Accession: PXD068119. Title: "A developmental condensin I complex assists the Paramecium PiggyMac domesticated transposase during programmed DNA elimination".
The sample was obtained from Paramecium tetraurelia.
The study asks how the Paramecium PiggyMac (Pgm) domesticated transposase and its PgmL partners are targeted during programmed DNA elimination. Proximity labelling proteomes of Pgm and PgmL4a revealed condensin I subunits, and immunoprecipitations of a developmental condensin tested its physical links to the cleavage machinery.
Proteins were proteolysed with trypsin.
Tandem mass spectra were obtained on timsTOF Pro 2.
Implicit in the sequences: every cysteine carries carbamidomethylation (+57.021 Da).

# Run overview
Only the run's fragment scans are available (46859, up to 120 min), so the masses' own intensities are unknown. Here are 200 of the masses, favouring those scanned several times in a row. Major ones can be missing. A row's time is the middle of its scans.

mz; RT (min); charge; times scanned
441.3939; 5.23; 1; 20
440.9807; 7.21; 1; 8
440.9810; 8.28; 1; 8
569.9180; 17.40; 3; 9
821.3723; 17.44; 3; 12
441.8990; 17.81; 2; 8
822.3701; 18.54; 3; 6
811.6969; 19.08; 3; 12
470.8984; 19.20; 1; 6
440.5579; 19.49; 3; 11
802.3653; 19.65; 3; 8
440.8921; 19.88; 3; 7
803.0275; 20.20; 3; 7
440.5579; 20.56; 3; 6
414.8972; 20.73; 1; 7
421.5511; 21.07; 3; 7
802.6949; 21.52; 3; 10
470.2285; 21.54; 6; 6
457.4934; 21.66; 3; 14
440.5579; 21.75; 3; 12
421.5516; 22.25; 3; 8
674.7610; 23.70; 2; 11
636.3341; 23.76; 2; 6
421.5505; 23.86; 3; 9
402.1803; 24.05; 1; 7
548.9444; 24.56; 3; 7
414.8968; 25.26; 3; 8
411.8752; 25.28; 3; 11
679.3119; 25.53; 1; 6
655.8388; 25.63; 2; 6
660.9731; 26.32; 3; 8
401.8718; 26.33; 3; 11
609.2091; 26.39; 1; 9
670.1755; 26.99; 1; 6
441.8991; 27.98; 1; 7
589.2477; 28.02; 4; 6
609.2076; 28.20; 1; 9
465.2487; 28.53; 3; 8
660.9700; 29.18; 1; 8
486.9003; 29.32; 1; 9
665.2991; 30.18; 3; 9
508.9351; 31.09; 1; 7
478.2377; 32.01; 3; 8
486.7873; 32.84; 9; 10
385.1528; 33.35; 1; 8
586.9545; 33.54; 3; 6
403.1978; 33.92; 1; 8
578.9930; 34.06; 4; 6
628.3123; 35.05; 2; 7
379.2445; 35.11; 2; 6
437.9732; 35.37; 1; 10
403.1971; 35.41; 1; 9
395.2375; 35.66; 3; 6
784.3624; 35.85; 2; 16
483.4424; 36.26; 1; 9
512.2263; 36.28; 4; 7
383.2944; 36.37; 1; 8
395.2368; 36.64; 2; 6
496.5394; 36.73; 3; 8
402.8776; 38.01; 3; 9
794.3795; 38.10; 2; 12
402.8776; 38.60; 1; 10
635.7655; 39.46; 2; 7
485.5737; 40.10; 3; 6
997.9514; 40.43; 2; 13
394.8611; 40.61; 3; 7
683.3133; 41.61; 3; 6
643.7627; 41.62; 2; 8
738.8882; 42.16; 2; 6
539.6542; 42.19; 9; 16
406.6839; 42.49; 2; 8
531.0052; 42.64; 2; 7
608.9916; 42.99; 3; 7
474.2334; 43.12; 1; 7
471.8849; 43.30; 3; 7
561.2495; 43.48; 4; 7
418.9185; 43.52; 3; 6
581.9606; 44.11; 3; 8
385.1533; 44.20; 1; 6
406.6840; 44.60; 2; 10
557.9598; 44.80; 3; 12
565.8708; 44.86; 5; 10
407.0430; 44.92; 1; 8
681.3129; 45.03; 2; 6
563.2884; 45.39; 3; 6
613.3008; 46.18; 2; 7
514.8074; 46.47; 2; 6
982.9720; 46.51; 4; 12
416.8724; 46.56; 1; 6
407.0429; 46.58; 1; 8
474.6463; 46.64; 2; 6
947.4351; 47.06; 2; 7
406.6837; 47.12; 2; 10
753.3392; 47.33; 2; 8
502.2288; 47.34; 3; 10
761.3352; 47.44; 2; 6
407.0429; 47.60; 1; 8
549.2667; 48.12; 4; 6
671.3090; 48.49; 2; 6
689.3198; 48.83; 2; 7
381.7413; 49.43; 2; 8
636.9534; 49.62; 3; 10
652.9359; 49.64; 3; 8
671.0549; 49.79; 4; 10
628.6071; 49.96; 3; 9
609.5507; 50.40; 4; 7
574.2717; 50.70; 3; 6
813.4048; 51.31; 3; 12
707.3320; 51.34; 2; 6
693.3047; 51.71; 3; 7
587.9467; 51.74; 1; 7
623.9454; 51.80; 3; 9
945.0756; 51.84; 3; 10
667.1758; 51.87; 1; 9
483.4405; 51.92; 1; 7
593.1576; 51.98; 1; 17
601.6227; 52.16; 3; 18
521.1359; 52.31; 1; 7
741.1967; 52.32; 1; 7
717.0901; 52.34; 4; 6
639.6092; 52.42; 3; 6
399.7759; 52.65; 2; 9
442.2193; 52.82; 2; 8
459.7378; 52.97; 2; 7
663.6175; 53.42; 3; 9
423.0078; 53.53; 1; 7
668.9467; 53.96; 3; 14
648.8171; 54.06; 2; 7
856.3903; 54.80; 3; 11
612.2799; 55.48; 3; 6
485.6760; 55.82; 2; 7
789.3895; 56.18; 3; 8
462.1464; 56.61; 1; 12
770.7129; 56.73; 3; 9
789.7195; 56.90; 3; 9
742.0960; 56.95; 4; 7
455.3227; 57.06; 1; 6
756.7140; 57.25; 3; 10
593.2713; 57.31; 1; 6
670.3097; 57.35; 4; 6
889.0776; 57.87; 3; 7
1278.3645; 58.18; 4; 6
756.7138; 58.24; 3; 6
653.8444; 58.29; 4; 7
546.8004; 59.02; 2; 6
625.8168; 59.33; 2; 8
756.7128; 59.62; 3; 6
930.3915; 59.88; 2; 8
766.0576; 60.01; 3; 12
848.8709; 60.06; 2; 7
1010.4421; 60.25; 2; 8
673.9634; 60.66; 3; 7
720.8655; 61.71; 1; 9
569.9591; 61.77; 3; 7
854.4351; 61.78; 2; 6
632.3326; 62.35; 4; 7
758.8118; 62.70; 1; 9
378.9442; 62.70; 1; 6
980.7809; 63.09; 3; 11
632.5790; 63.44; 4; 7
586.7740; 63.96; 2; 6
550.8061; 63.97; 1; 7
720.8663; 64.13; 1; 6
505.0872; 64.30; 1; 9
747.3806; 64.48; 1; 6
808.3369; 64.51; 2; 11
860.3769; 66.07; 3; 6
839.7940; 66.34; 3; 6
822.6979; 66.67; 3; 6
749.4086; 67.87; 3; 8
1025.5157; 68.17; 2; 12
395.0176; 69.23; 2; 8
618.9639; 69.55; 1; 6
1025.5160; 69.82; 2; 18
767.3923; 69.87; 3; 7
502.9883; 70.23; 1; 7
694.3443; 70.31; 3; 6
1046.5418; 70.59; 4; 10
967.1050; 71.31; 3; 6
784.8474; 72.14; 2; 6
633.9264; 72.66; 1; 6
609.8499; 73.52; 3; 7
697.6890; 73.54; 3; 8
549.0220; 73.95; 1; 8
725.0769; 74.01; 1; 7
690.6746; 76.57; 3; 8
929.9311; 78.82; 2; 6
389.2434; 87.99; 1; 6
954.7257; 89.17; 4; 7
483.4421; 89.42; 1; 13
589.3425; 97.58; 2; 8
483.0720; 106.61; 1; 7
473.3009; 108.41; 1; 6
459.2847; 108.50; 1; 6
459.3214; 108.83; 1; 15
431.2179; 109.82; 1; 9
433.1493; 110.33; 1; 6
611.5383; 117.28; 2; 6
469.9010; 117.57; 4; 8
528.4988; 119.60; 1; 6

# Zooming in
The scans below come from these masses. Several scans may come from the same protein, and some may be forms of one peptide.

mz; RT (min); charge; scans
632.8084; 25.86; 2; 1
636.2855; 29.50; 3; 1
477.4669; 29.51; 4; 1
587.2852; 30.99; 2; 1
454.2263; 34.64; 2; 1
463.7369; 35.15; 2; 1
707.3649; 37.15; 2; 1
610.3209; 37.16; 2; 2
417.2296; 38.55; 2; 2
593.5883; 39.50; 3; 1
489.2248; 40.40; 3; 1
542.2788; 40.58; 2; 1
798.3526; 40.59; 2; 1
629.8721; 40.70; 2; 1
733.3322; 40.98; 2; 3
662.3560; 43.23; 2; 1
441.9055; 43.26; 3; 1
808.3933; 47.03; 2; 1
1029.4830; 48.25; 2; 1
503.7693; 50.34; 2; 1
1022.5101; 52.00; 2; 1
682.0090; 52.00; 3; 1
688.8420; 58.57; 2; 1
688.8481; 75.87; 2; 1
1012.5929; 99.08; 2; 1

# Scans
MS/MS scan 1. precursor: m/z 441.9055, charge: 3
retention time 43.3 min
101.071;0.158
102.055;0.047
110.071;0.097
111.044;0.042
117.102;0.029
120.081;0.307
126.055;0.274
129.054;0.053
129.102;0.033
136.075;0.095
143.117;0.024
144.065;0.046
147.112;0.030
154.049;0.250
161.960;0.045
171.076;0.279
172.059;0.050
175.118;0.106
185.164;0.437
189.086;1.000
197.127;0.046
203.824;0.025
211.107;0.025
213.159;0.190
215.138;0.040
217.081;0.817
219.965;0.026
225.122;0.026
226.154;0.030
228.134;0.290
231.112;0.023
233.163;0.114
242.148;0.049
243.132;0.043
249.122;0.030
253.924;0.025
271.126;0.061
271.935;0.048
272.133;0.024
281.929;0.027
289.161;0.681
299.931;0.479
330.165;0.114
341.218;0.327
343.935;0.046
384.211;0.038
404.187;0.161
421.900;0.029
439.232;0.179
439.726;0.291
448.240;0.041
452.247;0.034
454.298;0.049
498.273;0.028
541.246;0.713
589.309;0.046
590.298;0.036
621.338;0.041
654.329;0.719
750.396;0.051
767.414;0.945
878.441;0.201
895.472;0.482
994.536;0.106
Identified fragments:
y1 +R 175.118
y2 +N 289.161
y3 +D 404.187
y4 +H 541.246
y4++ 271.126
y5 +L 654.329
y6 +L 767.414
y6++ 384.211
y7 +Q 895.472
y7++ 448.240
y8 +V 994.536
b2 +SE 217.081
b3 +L 330.165
y2-NH3 272.133
y7-NH3 878.441
y7-H2O++ 439.232
y7-NH3++ 439.726
b8-NH3++ 452.247
a2 189.086
int LV-CO 185.164
int LV 213.159
int EL-CO 215.138
int EL-H2O 225.122
int VQ 228.134
int QL 242.148
int EL 243.132
int LVQ 341.218
int LVQL 454.298
immonium Q 101.071
immonium E 102.055
immonium H 110.071
Top candidate: SELVQLLHDNR
Chance of being right: 99%
From: RNA helicase (GSPATT00013345001, A0D4B2)

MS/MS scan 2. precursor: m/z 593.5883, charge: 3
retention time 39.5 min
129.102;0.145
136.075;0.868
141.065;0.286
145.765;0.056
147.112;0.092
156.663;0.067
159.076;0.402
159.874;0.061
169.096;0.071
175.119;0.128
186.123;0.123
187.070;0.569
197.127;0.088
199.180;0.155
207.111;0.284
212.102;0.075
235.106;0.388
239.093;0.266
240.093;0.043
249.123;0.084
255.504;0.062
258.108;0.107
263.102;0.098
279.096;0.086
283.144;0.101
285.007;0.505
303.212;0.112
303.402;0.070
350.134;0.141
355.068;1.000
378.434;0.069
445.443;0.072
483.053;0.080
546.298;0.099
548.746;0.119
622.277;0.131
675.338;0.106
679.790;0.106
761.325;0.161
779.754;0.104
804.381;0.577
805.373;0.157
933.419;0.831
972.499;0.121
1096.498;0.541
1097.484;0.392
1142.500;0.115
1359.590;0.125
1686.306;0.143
Identified fragments:
y1 +R 175.119
y2 +K 303.212
y4 +NE 546.298
y5 +E 675.338
y6 +E 804.381
y7 +E 933.419
y8 +Y 1096.498
y8++ 548.746
y9++ +F 622.277
y10++ +D 679.790
y11++ +Y 761.325
b2 +AD 187.070
b3 +A 258.108
b3-H2O 240.093
a2 159.076
int AY-CO 207.111
int AY 235.106
int DF 263.102
int YD 279.096
int DAY 350.134
immonium Y 136.075
Top candidate: ADAYDFYEEENEKR
Chance of being right: 99%
From: RNA helicase (GSPATT00013345001, A0D4B2)

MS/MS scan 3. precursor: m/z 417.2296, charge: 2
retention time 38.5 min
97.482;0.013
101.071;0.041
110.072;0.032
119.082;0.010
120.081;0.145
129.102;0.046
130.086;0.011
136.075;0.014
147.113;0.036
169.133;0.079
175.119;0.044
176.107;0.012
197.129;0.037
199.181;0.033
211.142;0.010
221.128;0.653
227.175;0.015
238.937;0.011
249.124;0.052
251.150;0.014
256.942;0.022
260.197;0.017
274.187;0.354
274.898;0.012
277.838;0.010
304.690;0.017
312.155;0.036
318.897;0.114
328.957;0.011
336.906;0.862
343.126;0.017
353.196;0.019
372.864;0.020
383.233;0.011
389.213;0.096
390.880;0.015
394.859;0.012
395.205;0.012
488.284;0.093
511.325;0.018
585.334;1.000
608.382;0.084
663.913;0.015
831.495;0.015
Identified fragments:
y1 +R 175.119
y2 +V 274.187
y3 +D 389.213
y4 +V 488.284
y5 +P 585.334
b2 +TF 249.124
a2 221.128
int PV-CO 169.133
int PV 197.129
int PVD 312.155
immonium F 120.081
Top candidate: TFPVDVR
Chance of being right: 98%
From: RNA helicase (GSPATT00013345001, A0D4B2)

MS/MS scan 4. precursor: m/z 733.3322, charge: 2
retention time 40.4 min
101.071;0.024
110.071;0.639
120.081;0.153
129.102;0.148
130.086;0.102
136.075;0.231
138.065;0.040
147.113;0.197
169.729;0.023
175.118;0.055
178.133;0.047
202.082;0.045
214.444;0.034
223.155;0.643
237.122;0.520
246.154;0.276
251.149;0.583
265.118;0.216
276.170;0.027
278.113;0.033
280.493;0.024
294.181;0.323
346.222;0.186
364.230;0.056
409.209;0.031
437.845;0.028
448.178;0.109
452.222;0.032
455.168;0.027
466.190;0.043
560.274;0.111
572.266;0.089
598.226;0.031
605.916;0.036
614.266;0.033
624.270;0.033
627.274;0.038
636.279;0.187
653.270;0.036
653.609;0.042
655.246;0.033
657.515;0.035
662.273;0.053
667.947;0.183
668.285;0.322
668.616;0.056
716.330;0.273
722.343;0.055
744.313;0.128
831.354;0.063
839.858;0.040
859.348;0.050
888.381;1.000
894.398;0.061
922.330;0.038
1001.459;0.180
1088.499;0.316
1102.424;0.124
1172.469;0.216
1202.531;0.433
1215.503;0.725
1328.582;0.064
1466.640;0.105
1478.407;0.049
Identified fragments:
y1 +K 147.113
y2 +F 294.181
y3 +D 409.209
y4 +Y 572.266
y6 +GD 744.313
y7 +D 859.348
y9 +NE 1102.424
y10 +L 1215.503
y11 +L 1328.582
b2 +HL 251.149
b3 +L 364.230
b6 +NED 722.343
b8 +GD 894.398
b10 +YD 1172.469
y1-H2O 129.102
y1-NH3 130.086
y2-H2O 276.170
b3-H2O 346.222
a2 223.155
immonium H 110.071
immonium F 120.081
immonium Y 136.075
Top candidate: HLLNEDGDYDFK
Chance of being right: 99%
From: RNA helicase (GSPATT00013345001, A0D4B2)

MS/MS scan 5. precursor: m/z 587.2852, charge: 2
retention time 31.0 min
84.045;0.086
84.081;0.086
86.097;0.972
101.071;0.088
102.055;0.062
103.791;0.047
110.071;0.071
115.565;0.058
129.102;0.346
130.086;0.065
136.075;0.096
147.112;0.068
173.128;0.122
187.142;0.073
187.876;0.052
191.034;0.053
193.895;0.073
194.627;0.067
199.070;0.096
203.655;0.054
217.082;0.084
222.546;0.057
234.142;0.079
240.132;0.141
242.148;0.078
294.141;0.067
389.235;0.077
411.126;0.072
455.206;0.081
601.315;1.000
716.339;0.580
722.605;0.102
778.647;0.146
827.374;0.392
Identified fragments:
y1 +K 147.112
y3 +LE 389.235
y5 +PD 601.315
y6 +D 716.339
b2 +ES 217.082
y1-H2O 129.102
y1-NH3 130.086
y7-NH3 827.374
b2-H2O 199.070
a1 102.055
int LQ 242.148
immonium E-H2O 84.045
immonium K-NH3 84.081
immonium L/I 86.097
immonium Q 101.071
Top candidate: ESLQDPDLEK
Chance of being right: 99%
From: RNA helicase (GSPATT00013345001, A0D4B2)

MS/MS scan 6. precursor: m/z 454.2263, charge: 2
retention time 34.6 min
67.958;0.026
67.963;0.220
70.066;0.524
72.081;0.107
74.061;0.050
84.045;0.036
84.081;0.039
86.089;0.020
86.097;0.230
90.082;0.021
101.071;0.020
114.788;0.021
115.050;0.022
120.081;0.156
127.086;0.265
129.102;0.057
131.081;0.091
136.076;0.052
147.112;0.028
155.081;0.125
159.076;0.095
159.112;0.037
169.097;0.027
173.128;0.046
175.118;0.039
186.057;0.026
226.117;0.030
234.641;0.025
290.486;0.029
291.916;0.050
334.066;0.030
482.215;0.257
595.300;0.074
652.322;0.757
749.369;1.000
Identified fragments:
y1 +R 175.118
y3 +CF 482.215
y4 +I 595.300
y5 +G 652.322
y6 +P 749.369
b2 +TG 159.076
a1 74.061
a2 131.081
int GP-CO 127.086
int GP 155.081
immonium P 70.066
immonium L/I 86.097
immonium F 120.081
Top candidate: TGPGICFR
Chance of being right: 99%
From: RNA helicase (GSPATT00013345001, A0D4B2)

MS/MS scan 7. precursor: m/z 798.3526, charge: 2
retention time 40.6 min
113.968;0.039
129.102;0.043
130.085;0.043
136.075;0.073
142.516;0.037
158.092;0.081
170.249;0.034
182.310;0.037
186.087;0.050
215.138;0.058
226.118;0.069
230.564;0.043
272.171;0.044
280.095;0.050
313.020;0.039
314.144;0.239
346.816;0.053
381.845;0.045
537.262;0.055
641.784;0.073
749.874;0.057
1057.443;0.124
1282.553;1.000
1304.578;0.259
Identified fragments:
y5 537.262
y9 1057.443
y11 +PQ 1282.553
y11++ 641.784
b2 +NA 186.087
b3 +Q 314.144
y1-H2O 129.102
y1-NH3 130.085
a2 158.092
int QP 226.118
Top candidate: NAQPQFEEDADGFK
Chance of being right: 90%
From: RNA helicase (GSPATT00013345001, A0D4B2)

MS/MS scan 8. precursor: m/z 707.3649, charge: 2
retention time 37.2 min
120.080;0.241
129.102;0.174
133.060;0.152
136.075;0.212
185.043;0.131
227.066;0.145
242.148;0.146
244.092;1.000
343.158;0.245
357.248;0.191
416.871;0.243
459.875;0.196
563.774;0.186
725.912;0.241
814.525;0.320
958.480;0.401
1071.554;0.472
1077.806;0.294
Identified fragments:
y3 +PIK 357.248
y8 958.480
y9 +I 1071.554
b2 +DQ 244.092
b3 +V 343.158
y1-H2O 129.102
b2-NH3 227.066
int IQ 242.148
Top candidate: DQVIQTDQEPIK
Chance of being right: 90%
From: Vacuolar protein sorting-associated protein 11 homolog (GSPATT00002464001, A0DH18)

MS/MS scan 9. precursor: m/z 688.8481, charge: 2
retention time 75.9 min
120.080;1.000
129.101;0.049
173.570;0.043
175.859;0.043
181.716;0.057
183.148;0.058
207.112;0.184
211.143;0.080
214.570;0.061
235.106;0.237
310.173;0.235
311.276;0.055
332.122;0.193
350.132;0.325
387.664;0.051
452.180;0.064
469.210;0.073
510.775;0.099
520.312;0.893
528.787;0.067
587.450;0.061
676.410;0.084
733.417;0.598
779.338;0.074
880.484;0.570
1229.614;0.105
Identified fragments:
y2 +YK 310.173
y4 +PI 520.312
y6 +GV 676.410
y7 +G 733.417
y8 +F 880.484
y11 +SDF 1229.614
b2 +FS 235.106
b3 +D 350.132
y1-H2O 129.101
b3-H2O 332.122
a2 207.112
int PI-CO 183.148
int PI 211.143
immonium F 120.080
Top candidate: FSDFFGGVPIYK
Chance of being right: 99%
From: RNA helicase (GSPATT00013345001, A0D4B2)

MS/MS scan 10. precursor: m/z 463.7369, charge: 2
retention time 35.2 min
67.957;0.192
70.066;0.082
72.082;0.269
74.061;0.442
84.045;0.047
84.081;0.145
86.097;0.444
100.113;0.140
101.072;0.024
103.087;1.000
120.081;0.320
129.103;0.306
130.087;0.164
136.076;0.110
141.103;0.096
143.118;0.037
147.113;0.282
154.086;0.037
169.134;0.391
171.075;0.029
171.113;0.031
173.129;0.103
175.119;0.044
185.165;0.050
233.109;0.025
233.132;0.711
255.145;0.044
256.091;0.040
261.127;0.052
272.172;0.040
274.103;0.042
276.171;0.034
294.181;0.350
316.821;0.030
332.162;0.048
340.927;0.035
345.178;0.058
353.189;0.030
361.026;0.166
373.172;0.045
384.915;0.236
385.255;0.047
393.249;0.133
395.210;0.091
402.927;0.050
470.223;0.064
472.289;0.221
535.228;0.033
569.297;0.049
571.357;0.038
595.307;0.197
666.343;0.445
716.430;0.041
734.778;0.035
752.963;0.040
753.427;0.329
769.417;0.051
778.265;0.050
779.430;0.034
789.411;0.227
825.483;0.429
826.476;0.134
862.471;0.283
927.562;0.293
Identified fragments:
y1 +K 147.113
y2 +F 294.181
y3 +V 393.249
y5 +SD 595.307
y6 +A 666.343
y7 +I 779.430
b2 +M[Oxidation]I 261.127
b3 +A 332.162
y1-H2O 129.103
y1-NH3 130.087
y2-H2O 276.171
b5-CH4SO 470.223
b6-CH4SO 569.297
a2 233.132
int ASD-H2O 256.091
int ASD 274.103
int ASDV 373.172
immonium V 72.082
immonium K-NH3 84.081
immonium L/I 86.097
immonium F 120.081
Top candidate: M[Oxidation]IASDVFK
Chance of being right: 99%
From: RNA helicase (GSPATT00013345001, A0D4B2)

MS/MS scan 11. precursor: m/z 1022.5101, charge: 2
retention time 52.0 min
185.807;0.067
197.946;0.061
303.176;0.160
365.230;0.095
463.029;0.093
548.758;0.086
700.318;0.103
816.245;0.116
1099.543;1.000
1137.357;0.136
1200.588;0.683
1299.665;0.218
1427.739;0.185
Identified fragments:
y2 +QR 303.176
y10 1099.543
y11 +T 1200.588
y12 +V 1299.665
Top candidate: IGM[Oxidation]DALQVTPISQANADQR
Chance of being right: 90%
From: RNA helicase (GSPATT00013345001, A0D4B2)

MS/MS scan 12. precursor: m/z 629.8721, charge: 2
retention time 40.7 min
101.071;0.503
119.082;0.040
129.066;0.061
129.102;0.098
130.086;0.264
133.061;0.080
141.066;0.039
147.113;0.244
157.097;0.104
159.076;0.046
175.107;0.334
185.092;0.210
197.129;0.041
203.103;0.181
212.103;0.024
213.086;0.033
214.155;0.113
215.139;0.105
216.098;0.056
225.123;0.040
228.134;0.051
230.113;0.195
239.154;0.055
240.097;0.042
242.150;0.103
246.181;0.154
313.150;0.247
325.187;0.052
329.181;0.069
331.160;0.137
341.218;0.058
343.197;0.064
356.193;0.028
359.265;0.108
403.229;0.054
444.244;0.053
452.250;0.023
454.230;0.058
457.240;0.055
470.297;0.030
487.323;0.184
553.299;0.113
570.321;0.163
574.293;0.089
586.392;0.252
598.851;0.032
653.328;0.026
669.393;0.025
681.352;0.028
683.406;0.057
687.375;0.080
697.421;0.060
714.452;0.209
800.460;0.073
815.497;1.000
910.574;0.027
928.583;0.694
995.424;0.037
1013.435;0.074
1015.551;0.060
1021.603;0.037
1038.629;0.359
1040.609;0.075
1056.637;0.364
Identified fragments:
y1 +K 147.113
y2 +V 246.181
y3 +I 359.265
y4 +Q 487.323
y5 +V 586.392
y6 +Q 714.452
y7 +T 815.497
y8 +L 928.583
y9 +Q 1056.637
b2 +TT 203.103
b3 +Q 331.160
b4 +L 444.244
y1-H2O 129.102
y1-NH3 130.086
y4-NH3 470.297
y6-NH3 697.421
y8-H2O 910.574
y9-H2O 1038.629
b2-H2O 185.092
b3-H2O 313.150
a2 175.107
int LT-H2O 197.129
int TQ-H2O 212.103
int QL-CO 214.155
int LT 215.139
int QV 228.134
int TQ 230.113
int QL 242.150
int TQL-H2O 325.187
int TQV 329.181
int VQI 341.218
int TQL 343.197
int QVQ 356.193
int TQVQ 457.240
immonium Q 101.071
Top candidate: TTQLTQVQIVK
Chance of being right: 99%
From: RNA helicase (GSPATT00013345001, A0D4B2)

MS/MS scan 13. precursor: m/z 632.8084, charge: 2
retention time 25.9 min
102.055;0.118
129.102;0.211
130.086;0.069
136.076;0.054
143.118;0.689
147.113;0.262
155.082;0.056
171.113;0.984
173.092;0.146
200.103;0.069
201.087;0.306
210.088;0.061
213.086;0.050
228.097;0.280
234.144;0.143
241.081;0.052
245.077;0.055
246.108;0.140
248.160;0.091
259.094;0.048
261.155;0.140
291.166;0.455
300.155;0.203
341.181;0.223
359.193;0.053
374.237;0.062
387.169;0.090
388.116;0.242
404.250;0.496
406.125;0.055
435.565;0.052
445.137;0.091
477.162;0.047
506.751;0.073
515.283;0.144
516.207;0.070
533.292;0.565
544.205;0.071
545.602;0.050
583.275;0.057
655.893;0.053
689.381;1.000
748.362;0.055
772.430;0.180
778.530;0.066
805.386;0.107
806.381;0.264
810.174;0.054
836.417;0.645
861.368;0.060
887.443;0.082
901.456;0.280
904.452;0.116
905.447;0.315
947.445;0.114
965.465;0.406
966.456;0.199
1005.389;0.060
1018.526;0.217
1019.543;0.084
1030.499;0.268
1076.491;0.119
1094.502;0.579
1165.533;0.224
Identified fragments:
y1 +K 147.113
y2 +S 234.144
y3 +G 291.166
y4 +L 404.250
y5 +E 533.292
y7 +GV 689.381
y8 +M[Oxidation] 836.417
y9 +E 965.465
y10 +E 1094.502
y11 +A 1165.533
y11++ 583.275
b2 +VA 171.113
b3 +E 300.155
b8 861.368
y1-H2O 129.102
y1-NH3 130.086
y5-H2O 515.283
y9-CH4SO 901.456
y9-H2O 947.445
y10-CH4SO 1030.499
y10-H2O 1076.491
a2 143.118
int AE-CO 173.092
int AE 201.087
int EE-H2O 241.081
int EE 259.094
int EEM[Oxidation]-H2O 388.116
int EEM[Oxidation] 406.125
int AEEM[Oxidation] 477.162
immonium E 102.055
Top candidate: VAEEM[Oxidation]GVELGSK
Chance of being right: 99%
From: RNA helicase (GSPATT00013345001, A0D4B2)

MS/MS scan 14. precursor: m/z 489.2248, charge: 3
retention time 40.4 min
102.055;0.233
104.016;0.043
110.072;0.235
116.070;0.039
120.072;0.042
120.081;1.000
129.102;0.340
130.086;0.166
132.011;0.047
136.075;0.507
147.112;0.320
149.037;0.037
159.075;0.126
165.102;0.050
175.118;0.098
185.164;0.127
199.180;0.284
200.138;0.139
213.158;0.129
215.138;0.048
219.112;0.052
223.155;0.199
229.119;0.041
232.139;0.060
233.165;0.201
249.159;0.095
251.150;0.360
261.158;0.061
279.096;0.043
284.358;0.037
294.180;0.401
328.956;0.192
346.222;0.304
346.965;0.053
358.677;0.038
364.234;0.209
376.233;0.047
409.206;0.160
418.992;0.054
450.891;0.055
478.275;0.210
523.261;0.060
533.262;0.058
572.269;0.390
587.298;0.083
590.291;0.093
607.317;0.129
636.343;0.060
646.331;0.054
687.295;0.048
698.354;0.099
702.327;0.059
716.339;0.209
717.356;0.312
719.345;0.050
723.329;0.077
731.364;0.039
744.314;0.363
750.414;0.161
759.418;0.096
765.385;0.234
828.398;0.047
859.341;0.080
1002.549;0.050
Same neutral mass as scan 4, in a different charge state and at about the same time. Recurring here: that scan's b2, b3, y1, y2, y3, y4, y6 and y7.
Identified fragments:
y1 +K 147.112
y2 +F 294.180
y3 +D 409.206
y4 +Y 572.269
y5 +D 687.295
y6 +G 744.314
y7 +D 859.341
b2 +HL 251.150
b3 +L 364.234
b4 +N 478.275
b5 +E 607.317
y1-H2O 129.102
y1-NH3 130.086
b3-H2O 346.222
b5-NH3 590.291
a2 223.155
int DY 279.096
immonium E 102.055
immonium H 110.072
immonium F 120.081
immonium Y 136.075
Top candidate: HLLNEDGDYDFK
Chance of being right: 99%
From: RNA helicase (GSPATT00013345001, A0D4B2)

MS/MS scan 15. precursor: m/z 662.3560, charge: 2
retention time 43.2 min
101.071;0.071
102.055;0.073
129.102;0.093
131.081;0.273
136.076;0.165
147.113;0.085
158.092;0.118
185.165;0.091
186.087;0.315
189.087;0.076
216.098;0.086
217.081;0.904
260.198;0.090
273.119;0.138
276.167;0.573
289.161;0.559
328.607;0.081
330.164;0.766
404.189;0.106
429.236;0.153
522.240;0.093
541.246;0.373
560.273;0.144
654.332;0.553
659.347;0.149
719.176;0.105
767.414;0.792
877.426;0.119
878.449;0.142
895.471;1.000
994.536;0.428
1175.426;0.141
Same neutral mass as scan 1, at another charge and at about the same time. The peaks in common include that scan's b3, y2, y3, y4, y5, y6, y7 and y8.
Identified fragments:
y2 +NR 289.161
y3 +D 404.189
y4 +H 541.246
y5 +L 654.332
y6 +L 767.414
y7 +Q 895.471
y8 +V 994.536
b2 +SE 217.081
b3 +L 330.164
b4 +V 429.236
y1-NH3 158.092
y7-NH3 878.449
a2 189.087
immonium Q 101.071
immonium E 102.055
Top candidate: SELVQLLHDNR
Chance of being right: 99%
From: RNA helicase (GSPATT00013345001, A0D4B2)

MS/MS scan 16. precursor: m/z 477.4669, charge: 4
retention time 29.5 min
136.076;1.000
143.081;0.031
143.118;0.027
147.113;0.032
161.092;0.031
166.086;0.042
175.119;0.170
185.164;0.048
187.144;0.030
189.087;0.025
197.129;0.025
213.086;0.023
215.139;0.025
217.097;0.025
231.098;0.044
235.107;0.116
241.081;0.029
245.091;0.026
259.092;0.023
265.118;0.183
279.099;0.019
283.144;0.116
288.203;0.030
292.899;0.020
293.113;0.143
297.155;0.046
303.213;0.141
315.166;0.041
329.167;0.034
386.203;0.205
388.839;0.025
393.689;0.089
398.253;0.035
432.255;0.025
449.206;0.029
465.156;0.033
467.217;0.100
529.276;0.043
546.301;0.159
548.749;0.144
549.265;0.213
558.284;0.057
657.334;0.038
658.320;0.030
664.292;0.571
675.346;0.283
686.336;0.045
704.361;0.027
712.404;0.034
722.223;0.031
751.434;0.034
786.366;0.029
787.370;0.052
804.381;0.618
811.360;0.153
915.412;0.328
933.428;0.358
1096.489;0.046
Relative to scan 2, the neutral mass is about 128.10 Da heavier. Recurring here: scan 2's y1, y2, y4, y5, y6, y7, y8 and y8++. Moved by the same mass: that scan's b2 to 315.166 (b3 here), b3 to 386.203 (b4 here).
Identified fragments:
y1 +R 175.119
y2 +K 303.213
y3 +E 432.255
y4 +N 546.301
y5 +E 675.346
y6 +E 804.381
y7 +E 933.428
y7++ 467.217
y8 +Y 1096.489
y8++ 548.749
b3 +KAD 315.166
b4 +A 386.203
b5 +Y 549.265
b6 +D 664.292
b7 +F 811.360
y4-NH3 529.276
y5-H2O 657.334
y5-NH3 658.320
y5-H2O++ 329.167
y6-H2O 786.366
y6-H2O++ 393.689
y7-H2O 915.412
b3-H2O 297.155
int EE-CO 231.098
int AY 235.107
int EE-H2O 241.081
int EE 259.092
int YE-CO 265.118
int YD 279.099
int YE 293.113
immonium Y 136.076
Top candidate: KADAYDFYEEENEKR
Chance of being right: 99%
From: RNA helicase (GSPATT00013345001, A0D4B2)

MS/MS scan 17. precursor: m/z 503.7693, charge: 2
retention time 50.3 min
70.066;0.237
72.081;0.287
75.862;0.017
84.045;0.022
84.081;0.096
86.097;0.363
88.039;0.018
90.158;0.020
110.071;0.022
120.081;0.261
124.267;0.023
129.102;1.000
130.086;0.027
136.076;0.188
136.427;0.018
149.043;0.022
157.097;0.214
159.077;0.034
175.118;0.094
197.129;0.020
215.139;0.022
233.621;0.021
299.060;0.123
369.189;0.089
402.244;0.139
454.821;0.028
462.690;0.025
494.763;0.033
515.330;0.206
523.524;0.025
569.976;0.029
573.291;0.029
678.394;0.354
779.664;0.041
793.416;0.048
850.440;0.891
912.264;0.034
Identified fragments:
y1 +R 175.118
y3 +NL 402.244
y4 +I 515.330
y5 +Y 678.394
y6 +D 793.416
y7 +G 850.440
b2 +GV 157.097
a2 129.102
precursor-H2O++ 494.763
immonium V 72.081
immonium L/I 86.097
immonium D 88.039
immonium Y 136.076
Top candidate: GVGDYINLR
Chance of being right: 99%
From: RNA helicase (GSPATT00013345001, A0D4B2)

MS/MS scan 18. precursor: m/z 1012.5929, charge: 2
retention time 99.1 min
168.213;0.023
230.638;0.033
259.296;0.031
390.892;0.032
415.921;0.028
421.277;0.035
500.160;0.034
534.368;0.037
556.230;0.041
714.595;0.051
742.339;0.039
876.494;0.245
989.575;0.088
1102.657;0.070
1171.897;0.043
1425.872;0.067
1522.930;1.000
Identified fragments:
y7 876.494
y8 +L 989.575
y9 +I 1102.657
y12 +PLL 1425.872
y13 +P 1522.930
int PPLL 421.277
Top candidate: LSEATPPLLILPIYSQLR
Chance of being right: 90%
From: RNA helicase (GSPATT00013345001, A0D4B2)

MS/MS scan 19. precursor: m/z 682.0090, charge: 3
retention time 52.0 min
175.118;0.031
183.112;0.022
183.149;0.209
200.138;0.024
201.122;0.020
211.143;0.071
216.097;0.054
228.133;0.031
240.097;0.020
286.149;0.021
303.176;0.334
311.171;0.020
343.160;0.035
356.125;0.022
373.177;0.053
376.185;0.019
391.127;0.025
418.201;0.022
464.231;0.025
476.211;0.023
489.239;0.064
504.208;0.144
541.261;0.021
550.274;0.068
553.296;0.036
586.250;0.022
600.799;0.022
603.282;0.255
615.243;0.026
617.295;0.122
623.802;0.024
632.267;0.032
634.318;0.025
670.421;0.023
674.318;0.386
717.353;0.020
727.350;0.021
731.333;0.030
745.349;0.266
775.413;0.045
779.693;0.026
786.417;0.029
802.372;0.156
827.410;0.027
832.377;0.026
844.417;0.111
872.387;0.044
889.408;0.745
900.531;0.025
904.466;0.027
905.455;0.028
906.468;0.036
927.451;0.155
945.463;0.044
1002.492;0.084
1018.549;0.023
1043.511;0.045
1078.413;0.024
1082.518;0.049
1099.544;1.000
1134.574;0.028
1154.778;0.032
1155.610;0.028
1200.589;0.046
Same neutral mass as scan 11, in a different charge state and at about the same time. The peaks in common include scan 11's y2, y10 and y11.
Identified fragments:
y1 +R 175.118
y2 +Q 303.176
y3 +D 418.201
y4 +A 489.239
y5 +N 603.282
y6 +A 674.318
y7 +Q 802.372
y8 +S 889.408
y9 +I 1002.492
y10 +P 1099.544
y10++ 550.274
y11 +T 1200.589
y11++ 600.799
b5 504.208
b6 +L 617.295
b7 +Q 745.349
b8 +V 844.417
b9 +T 945.463
b11 +PI 1155.610
y2-NH3 286.149
y5-NH3 586.250
y8-NH3 872.387
y10-NH3 1082.518
b6-CH4SO 553.296
b9-H2O 927.451
a7 717.353
int VT-H2O 183.112
int PI-CO 183.149
int QV-CO 200.138
int VT 201.122
int PI 211.143
int SQ 216.097
int QV 228.133
int GM[Oxidation]DA 391.127
Top candidate: IGM[Oxidation]DALQVTPISQANADQR
Chance of being right: 99%
From: RNA helicase (GSPATT00013345001, A0D4B2)

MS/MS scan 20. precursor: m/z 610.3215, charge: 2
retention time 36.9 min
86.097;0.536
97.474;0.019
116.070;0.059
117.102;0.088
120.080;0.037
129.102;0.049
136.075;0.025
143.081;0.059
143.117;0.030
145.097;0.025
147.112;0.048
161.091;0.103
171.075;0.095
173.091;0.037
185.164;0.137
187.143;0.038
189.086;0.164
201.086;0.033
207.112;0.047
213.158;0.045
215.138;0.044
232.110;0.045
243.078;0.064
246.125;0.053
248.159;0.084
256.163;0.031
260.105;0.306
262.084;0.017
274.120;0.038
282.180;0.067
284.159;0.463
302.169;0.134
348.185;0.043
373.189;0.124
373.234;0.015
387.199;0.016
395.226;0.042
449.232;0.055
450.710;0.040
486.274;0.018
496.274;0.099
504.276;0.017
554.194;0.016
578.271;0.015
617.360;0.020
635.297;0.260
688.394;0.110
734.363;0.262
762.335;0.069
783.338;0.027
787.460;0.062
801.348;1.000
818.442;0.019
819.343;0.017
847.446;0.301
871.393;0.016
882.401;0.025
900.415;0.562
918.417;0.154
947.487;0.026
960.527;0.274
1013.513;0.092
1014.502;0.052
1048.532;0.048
Identified fragments:
y1 +K 147.112
y4 +GSG 348.185
y5 +T 449.232
y6 +E 578.271
y7 +G 635.297
y8 +V 734.363
y9 +I 847.446
y10 +I 960.527
b2 +VC 260.105
b3 +I 373.189
b4 +I 486.274
y1-H2O 129.102
a2 232.110
immonium L/I 86.097
Top candidate: VCIIVGETGSGK
Chance of being right: 99%
From: RNA helicase (GSPATT00013345001, A0D4B2)

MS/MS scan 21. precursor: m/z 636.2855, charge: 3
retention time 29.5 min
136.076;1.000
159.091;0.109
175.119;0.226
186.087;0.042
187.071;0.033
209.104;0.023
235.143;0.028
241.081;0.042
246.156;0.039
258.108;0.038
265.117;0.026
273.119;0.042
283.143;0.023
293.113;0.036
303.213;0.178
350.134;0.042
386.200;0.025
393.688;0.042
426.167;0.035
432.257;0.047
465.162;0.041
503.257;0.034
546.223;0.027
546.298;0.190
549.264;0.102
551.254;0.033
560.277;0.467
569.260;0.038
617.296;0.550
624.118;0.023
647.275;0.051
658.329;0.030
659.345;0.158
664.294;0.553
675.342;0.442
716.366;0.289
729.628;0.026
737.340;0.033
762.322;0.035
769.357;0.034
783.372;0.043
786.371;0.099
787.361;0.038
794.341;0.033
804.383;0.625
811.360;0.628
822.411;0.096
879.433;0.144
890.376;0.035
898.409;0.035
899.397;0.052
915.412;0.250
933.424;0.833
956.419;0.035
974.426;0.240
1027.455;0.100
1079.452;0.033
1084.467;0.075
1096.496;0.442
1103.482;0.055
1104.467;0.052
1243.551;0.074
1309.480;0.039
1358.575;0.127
Same neutral mass as scan 16, in a different charge state and at about the same time. The peaks in common include scan 16's y1, y2, y3, y4, y5, y6, y7 and y8.
Identified fragments:
y1 +R 175.119
y2 +K 303.213
y3 +E 432.257
y4 +N 546.298
y5 +E 675.342
y6 +E 804.383
y7 +E 933.424
y8 +Y 1096.496
y9 +F 1243.551
y10 +D 1358.575
b4 386.200
b5 +Y 549.264
b6 +D 664.294
b7 +F 811.360
b8 +Y 974.426
b9 +E 1103.482
y6-H2O 786.371
y6-NH3 787.361
y6-H2O++ 393.688
y7-H2O 915.412
y8-NH3 1079.452
b6-NH3 647.275
b7-NH3 794.341
b8-H2O 956.419
int AD 187.071
int ADA 258.108
int YE-CO 265.117
int YE 293.113
int DAY 350.134
int YDF 426.167
int DAYD 465.162
immonium Y 136.076
Top candidate: KADAYDFYEEENEKR
Chance of being right: 99%
From: RNA helicase (GSPATT00013345001, A0D4B2)

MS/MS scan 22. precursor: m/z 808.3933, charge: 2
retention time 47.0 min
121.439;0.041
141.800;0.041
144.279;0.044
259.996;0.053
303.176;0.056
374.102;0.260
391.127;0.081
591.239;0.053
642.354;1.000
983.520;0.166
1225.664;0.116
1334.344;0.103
Identified fragments:
y2 +QR 303.176
y5 +PEI 642.354
y8 +NNI 983.520
y10 +LE 1225.664
b3 +QDM[Oxidation] 391.127
b3-NH3 374.102
Top candidate: QDM[Oxidation]LENNIPEIQR
Chance of being right: 90%
From: RNA helicase (GSPATT00013345001, A0D4B2)

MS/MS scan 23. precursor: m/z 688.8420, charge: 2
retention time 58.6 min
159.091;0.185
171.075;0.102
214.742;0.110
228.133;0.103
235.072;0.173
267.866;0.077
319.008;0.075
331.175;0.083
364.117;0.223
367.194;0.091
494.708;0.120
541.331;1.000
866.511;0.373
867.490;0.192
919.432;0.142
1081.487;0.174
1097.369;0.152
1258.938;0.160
Identified fragments:
y5 541.331
y8 +PLD 866.511
b2 +M[Oxidation]S 235.072
b3 +E 364.117
b2-CH4SO 171.075
Top candidate: M[Oxidation]SEFPLDPPLSK
Chance of being right: 90%
From: RNA helicase (GSPATT00013345001, A0D4B2)

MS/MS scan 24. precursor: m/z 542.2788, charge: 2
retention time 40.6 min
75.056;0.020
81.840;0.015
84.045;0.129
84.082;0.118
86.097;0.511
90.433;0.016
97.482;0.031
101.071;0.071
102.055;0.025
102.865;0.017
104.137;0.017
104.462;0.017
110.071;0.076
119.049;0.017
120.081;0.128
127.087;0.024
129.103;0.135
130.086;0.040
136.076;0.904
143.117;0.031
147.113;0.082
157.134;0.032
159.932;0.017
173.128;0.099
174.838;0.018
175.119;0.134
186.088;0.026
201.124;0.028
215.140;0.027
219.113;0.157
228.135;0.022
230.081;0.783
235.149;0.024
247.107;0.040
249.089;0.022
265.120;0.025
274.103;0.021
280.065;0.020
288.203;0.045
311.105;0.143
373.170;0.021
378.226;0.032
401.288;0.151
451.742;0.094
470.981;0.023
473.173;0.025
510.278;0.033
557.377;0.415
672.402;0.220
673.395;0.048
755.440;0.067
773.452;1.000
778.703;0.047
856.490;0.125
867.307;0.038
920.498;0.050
Identified fragments:
y1 +R 175.119
y2 +L 288.203
y3 +L 401.288
y5 +GV 557.377
y6 +D 672.402
y7 +T 773.452
b2 +YM[Oxidation] 311.105
y7-H2O 755.440
y7-H2O++ 378.226
y8-CH4SO 856.490
y8-H2O++ 451.742
b2-CH4SO 247.107
precursor-CH4SO++ 510.278
int M[Oxidation]T 249.089
int TDG 274.103
int TDGV 373.170
immonium L/I 86.097
immonium Y 136.076
Top candidate: YM[Oxidation]TDGVLLR
Chance of being right: 99%
From: RNA helicase (GSPATT00013345001, A0D4B2)

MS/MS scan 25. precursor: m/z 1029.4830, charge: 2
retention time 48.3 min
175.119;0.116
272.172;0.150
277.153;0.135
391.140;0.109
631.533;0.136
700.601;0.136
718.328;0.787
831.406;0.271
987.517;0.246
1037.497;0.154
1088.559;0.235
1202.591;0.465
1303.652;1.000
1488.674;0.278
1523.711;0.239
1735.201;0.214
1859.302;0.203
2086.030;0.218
Identified fragments:
y1 +R 175.119
y2 +P 272.172
y6 718.328
y7 +I 831.406
y9 +GV 987.517
y10 +T 1088.559
y11 +N 1202.591
y12 +T 1303.652
y14 +GY 1523.711
b2 +LY 277.153
Top candidate: LYEEGYTNTGVIGCTQPR
Chance of being right: 99%
From: RNA helicase (GSPATT00013345001, A0D4B2)

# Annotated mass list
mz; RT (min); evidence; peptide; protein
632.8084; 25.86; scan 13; VAEEM[Oxidation]GVELGSK; RNA helicase (A0D4B2)
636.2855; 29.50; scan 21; KADAYDFYEEENEKR; RNA helicase (A0D4B2)
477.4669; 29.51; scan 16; KADAYDFYEEENEKR; RNA helicase (A0D4B2)
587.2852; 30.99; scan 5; ESLQDPDLEK; RNA helicase (A0D4B2)
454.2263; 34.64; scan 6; TGPGICFR; RNA helicase (A0D4B2)
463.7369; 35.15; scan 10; M[Oxidation]IASDVFK; RNA helicase (A0D4B2)
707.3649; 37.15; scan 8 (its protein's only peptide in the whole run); DQVIQTDQEPIK; Vacuolar protein sorting-associated protein 11 homolog (A0DH18) (rests on one peptide)
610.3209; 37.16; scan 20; VCIIVGETGSGK; RNA helicase (A0D4B2)
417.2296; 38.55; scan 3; TFPVDVR; RNA helicase (A0D4B2)
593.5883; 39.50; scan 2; ADAYDFYEEENEKR; RNA helicase (A0D4B2)
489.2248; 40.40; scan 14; HLLNEDGDYDFK; RNA helicase (A0D4B2)
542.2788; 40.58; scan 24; YM[Oxidation]TDGVLLR; RNA helicase (A0D4B2)
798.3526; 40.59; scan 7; NAQPQFEEDADGFK; RNA helicase (A0D4B2)
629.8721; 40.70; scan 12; TTQLTQVQIVK; RNA helicase (A0D4B2)
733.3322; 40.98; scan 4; HLLNEDGDYDFK; RNA helicase (A0D4B2)
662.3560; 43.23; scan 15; SELVQLLHDNR; RNA helicase (A0D4B2)
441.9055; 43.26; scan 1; SELVQLLHDNR; RNA helicase (A0D4B2)
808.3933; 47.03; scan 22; QDM[Oxidation]LENNIPEIQR; RNA helicase (A0D4B2)
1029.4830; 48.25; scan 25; LYEEGYTNTGVIGCTQPR; RNA helicase (A0D4B2)
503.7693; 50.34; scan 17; GVGDYINLR; RNA helicase (A0D4B2)
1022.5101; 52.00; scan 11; IGM[Oxidation]DALQVTPISQANADQR; RNA helicase (A0D4B2)
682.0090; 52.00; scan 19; IGM[Oxidation]DALQVTPISQANADQR; RNA helicase (A0D4B2)
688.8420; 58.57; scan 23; M[Oxidation]SEFPLDPPLSK; RNA helicase (A0D4B2)
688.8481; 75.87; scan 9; FSDFFGGVPIYK; RNA helicase (A0D4B2)
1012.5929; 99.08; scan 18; LSEATPPLLILPIYSQLR; RNA helicase (A0D4B2)

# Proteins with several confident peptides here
- Scans 1, 2, 3, 4, 5, 6, 7, 9, 10, 11, 12, 13, 14, 15, 16, 17, 18, 19, 20, 21, 22, 23, 24 and 25: 20 peptides of RNA helicase (GSPATT00013345001, A0D4B2). These scans cover residues 54-67, 163-170, 172-186, 206-216, 274-285, 324-346, 354-371, 382-393, 412-430, 477-488, 493-499, 552-569, 619-637, 644-651, 660-672, 730-741 and 870-878 of its 1059 residues.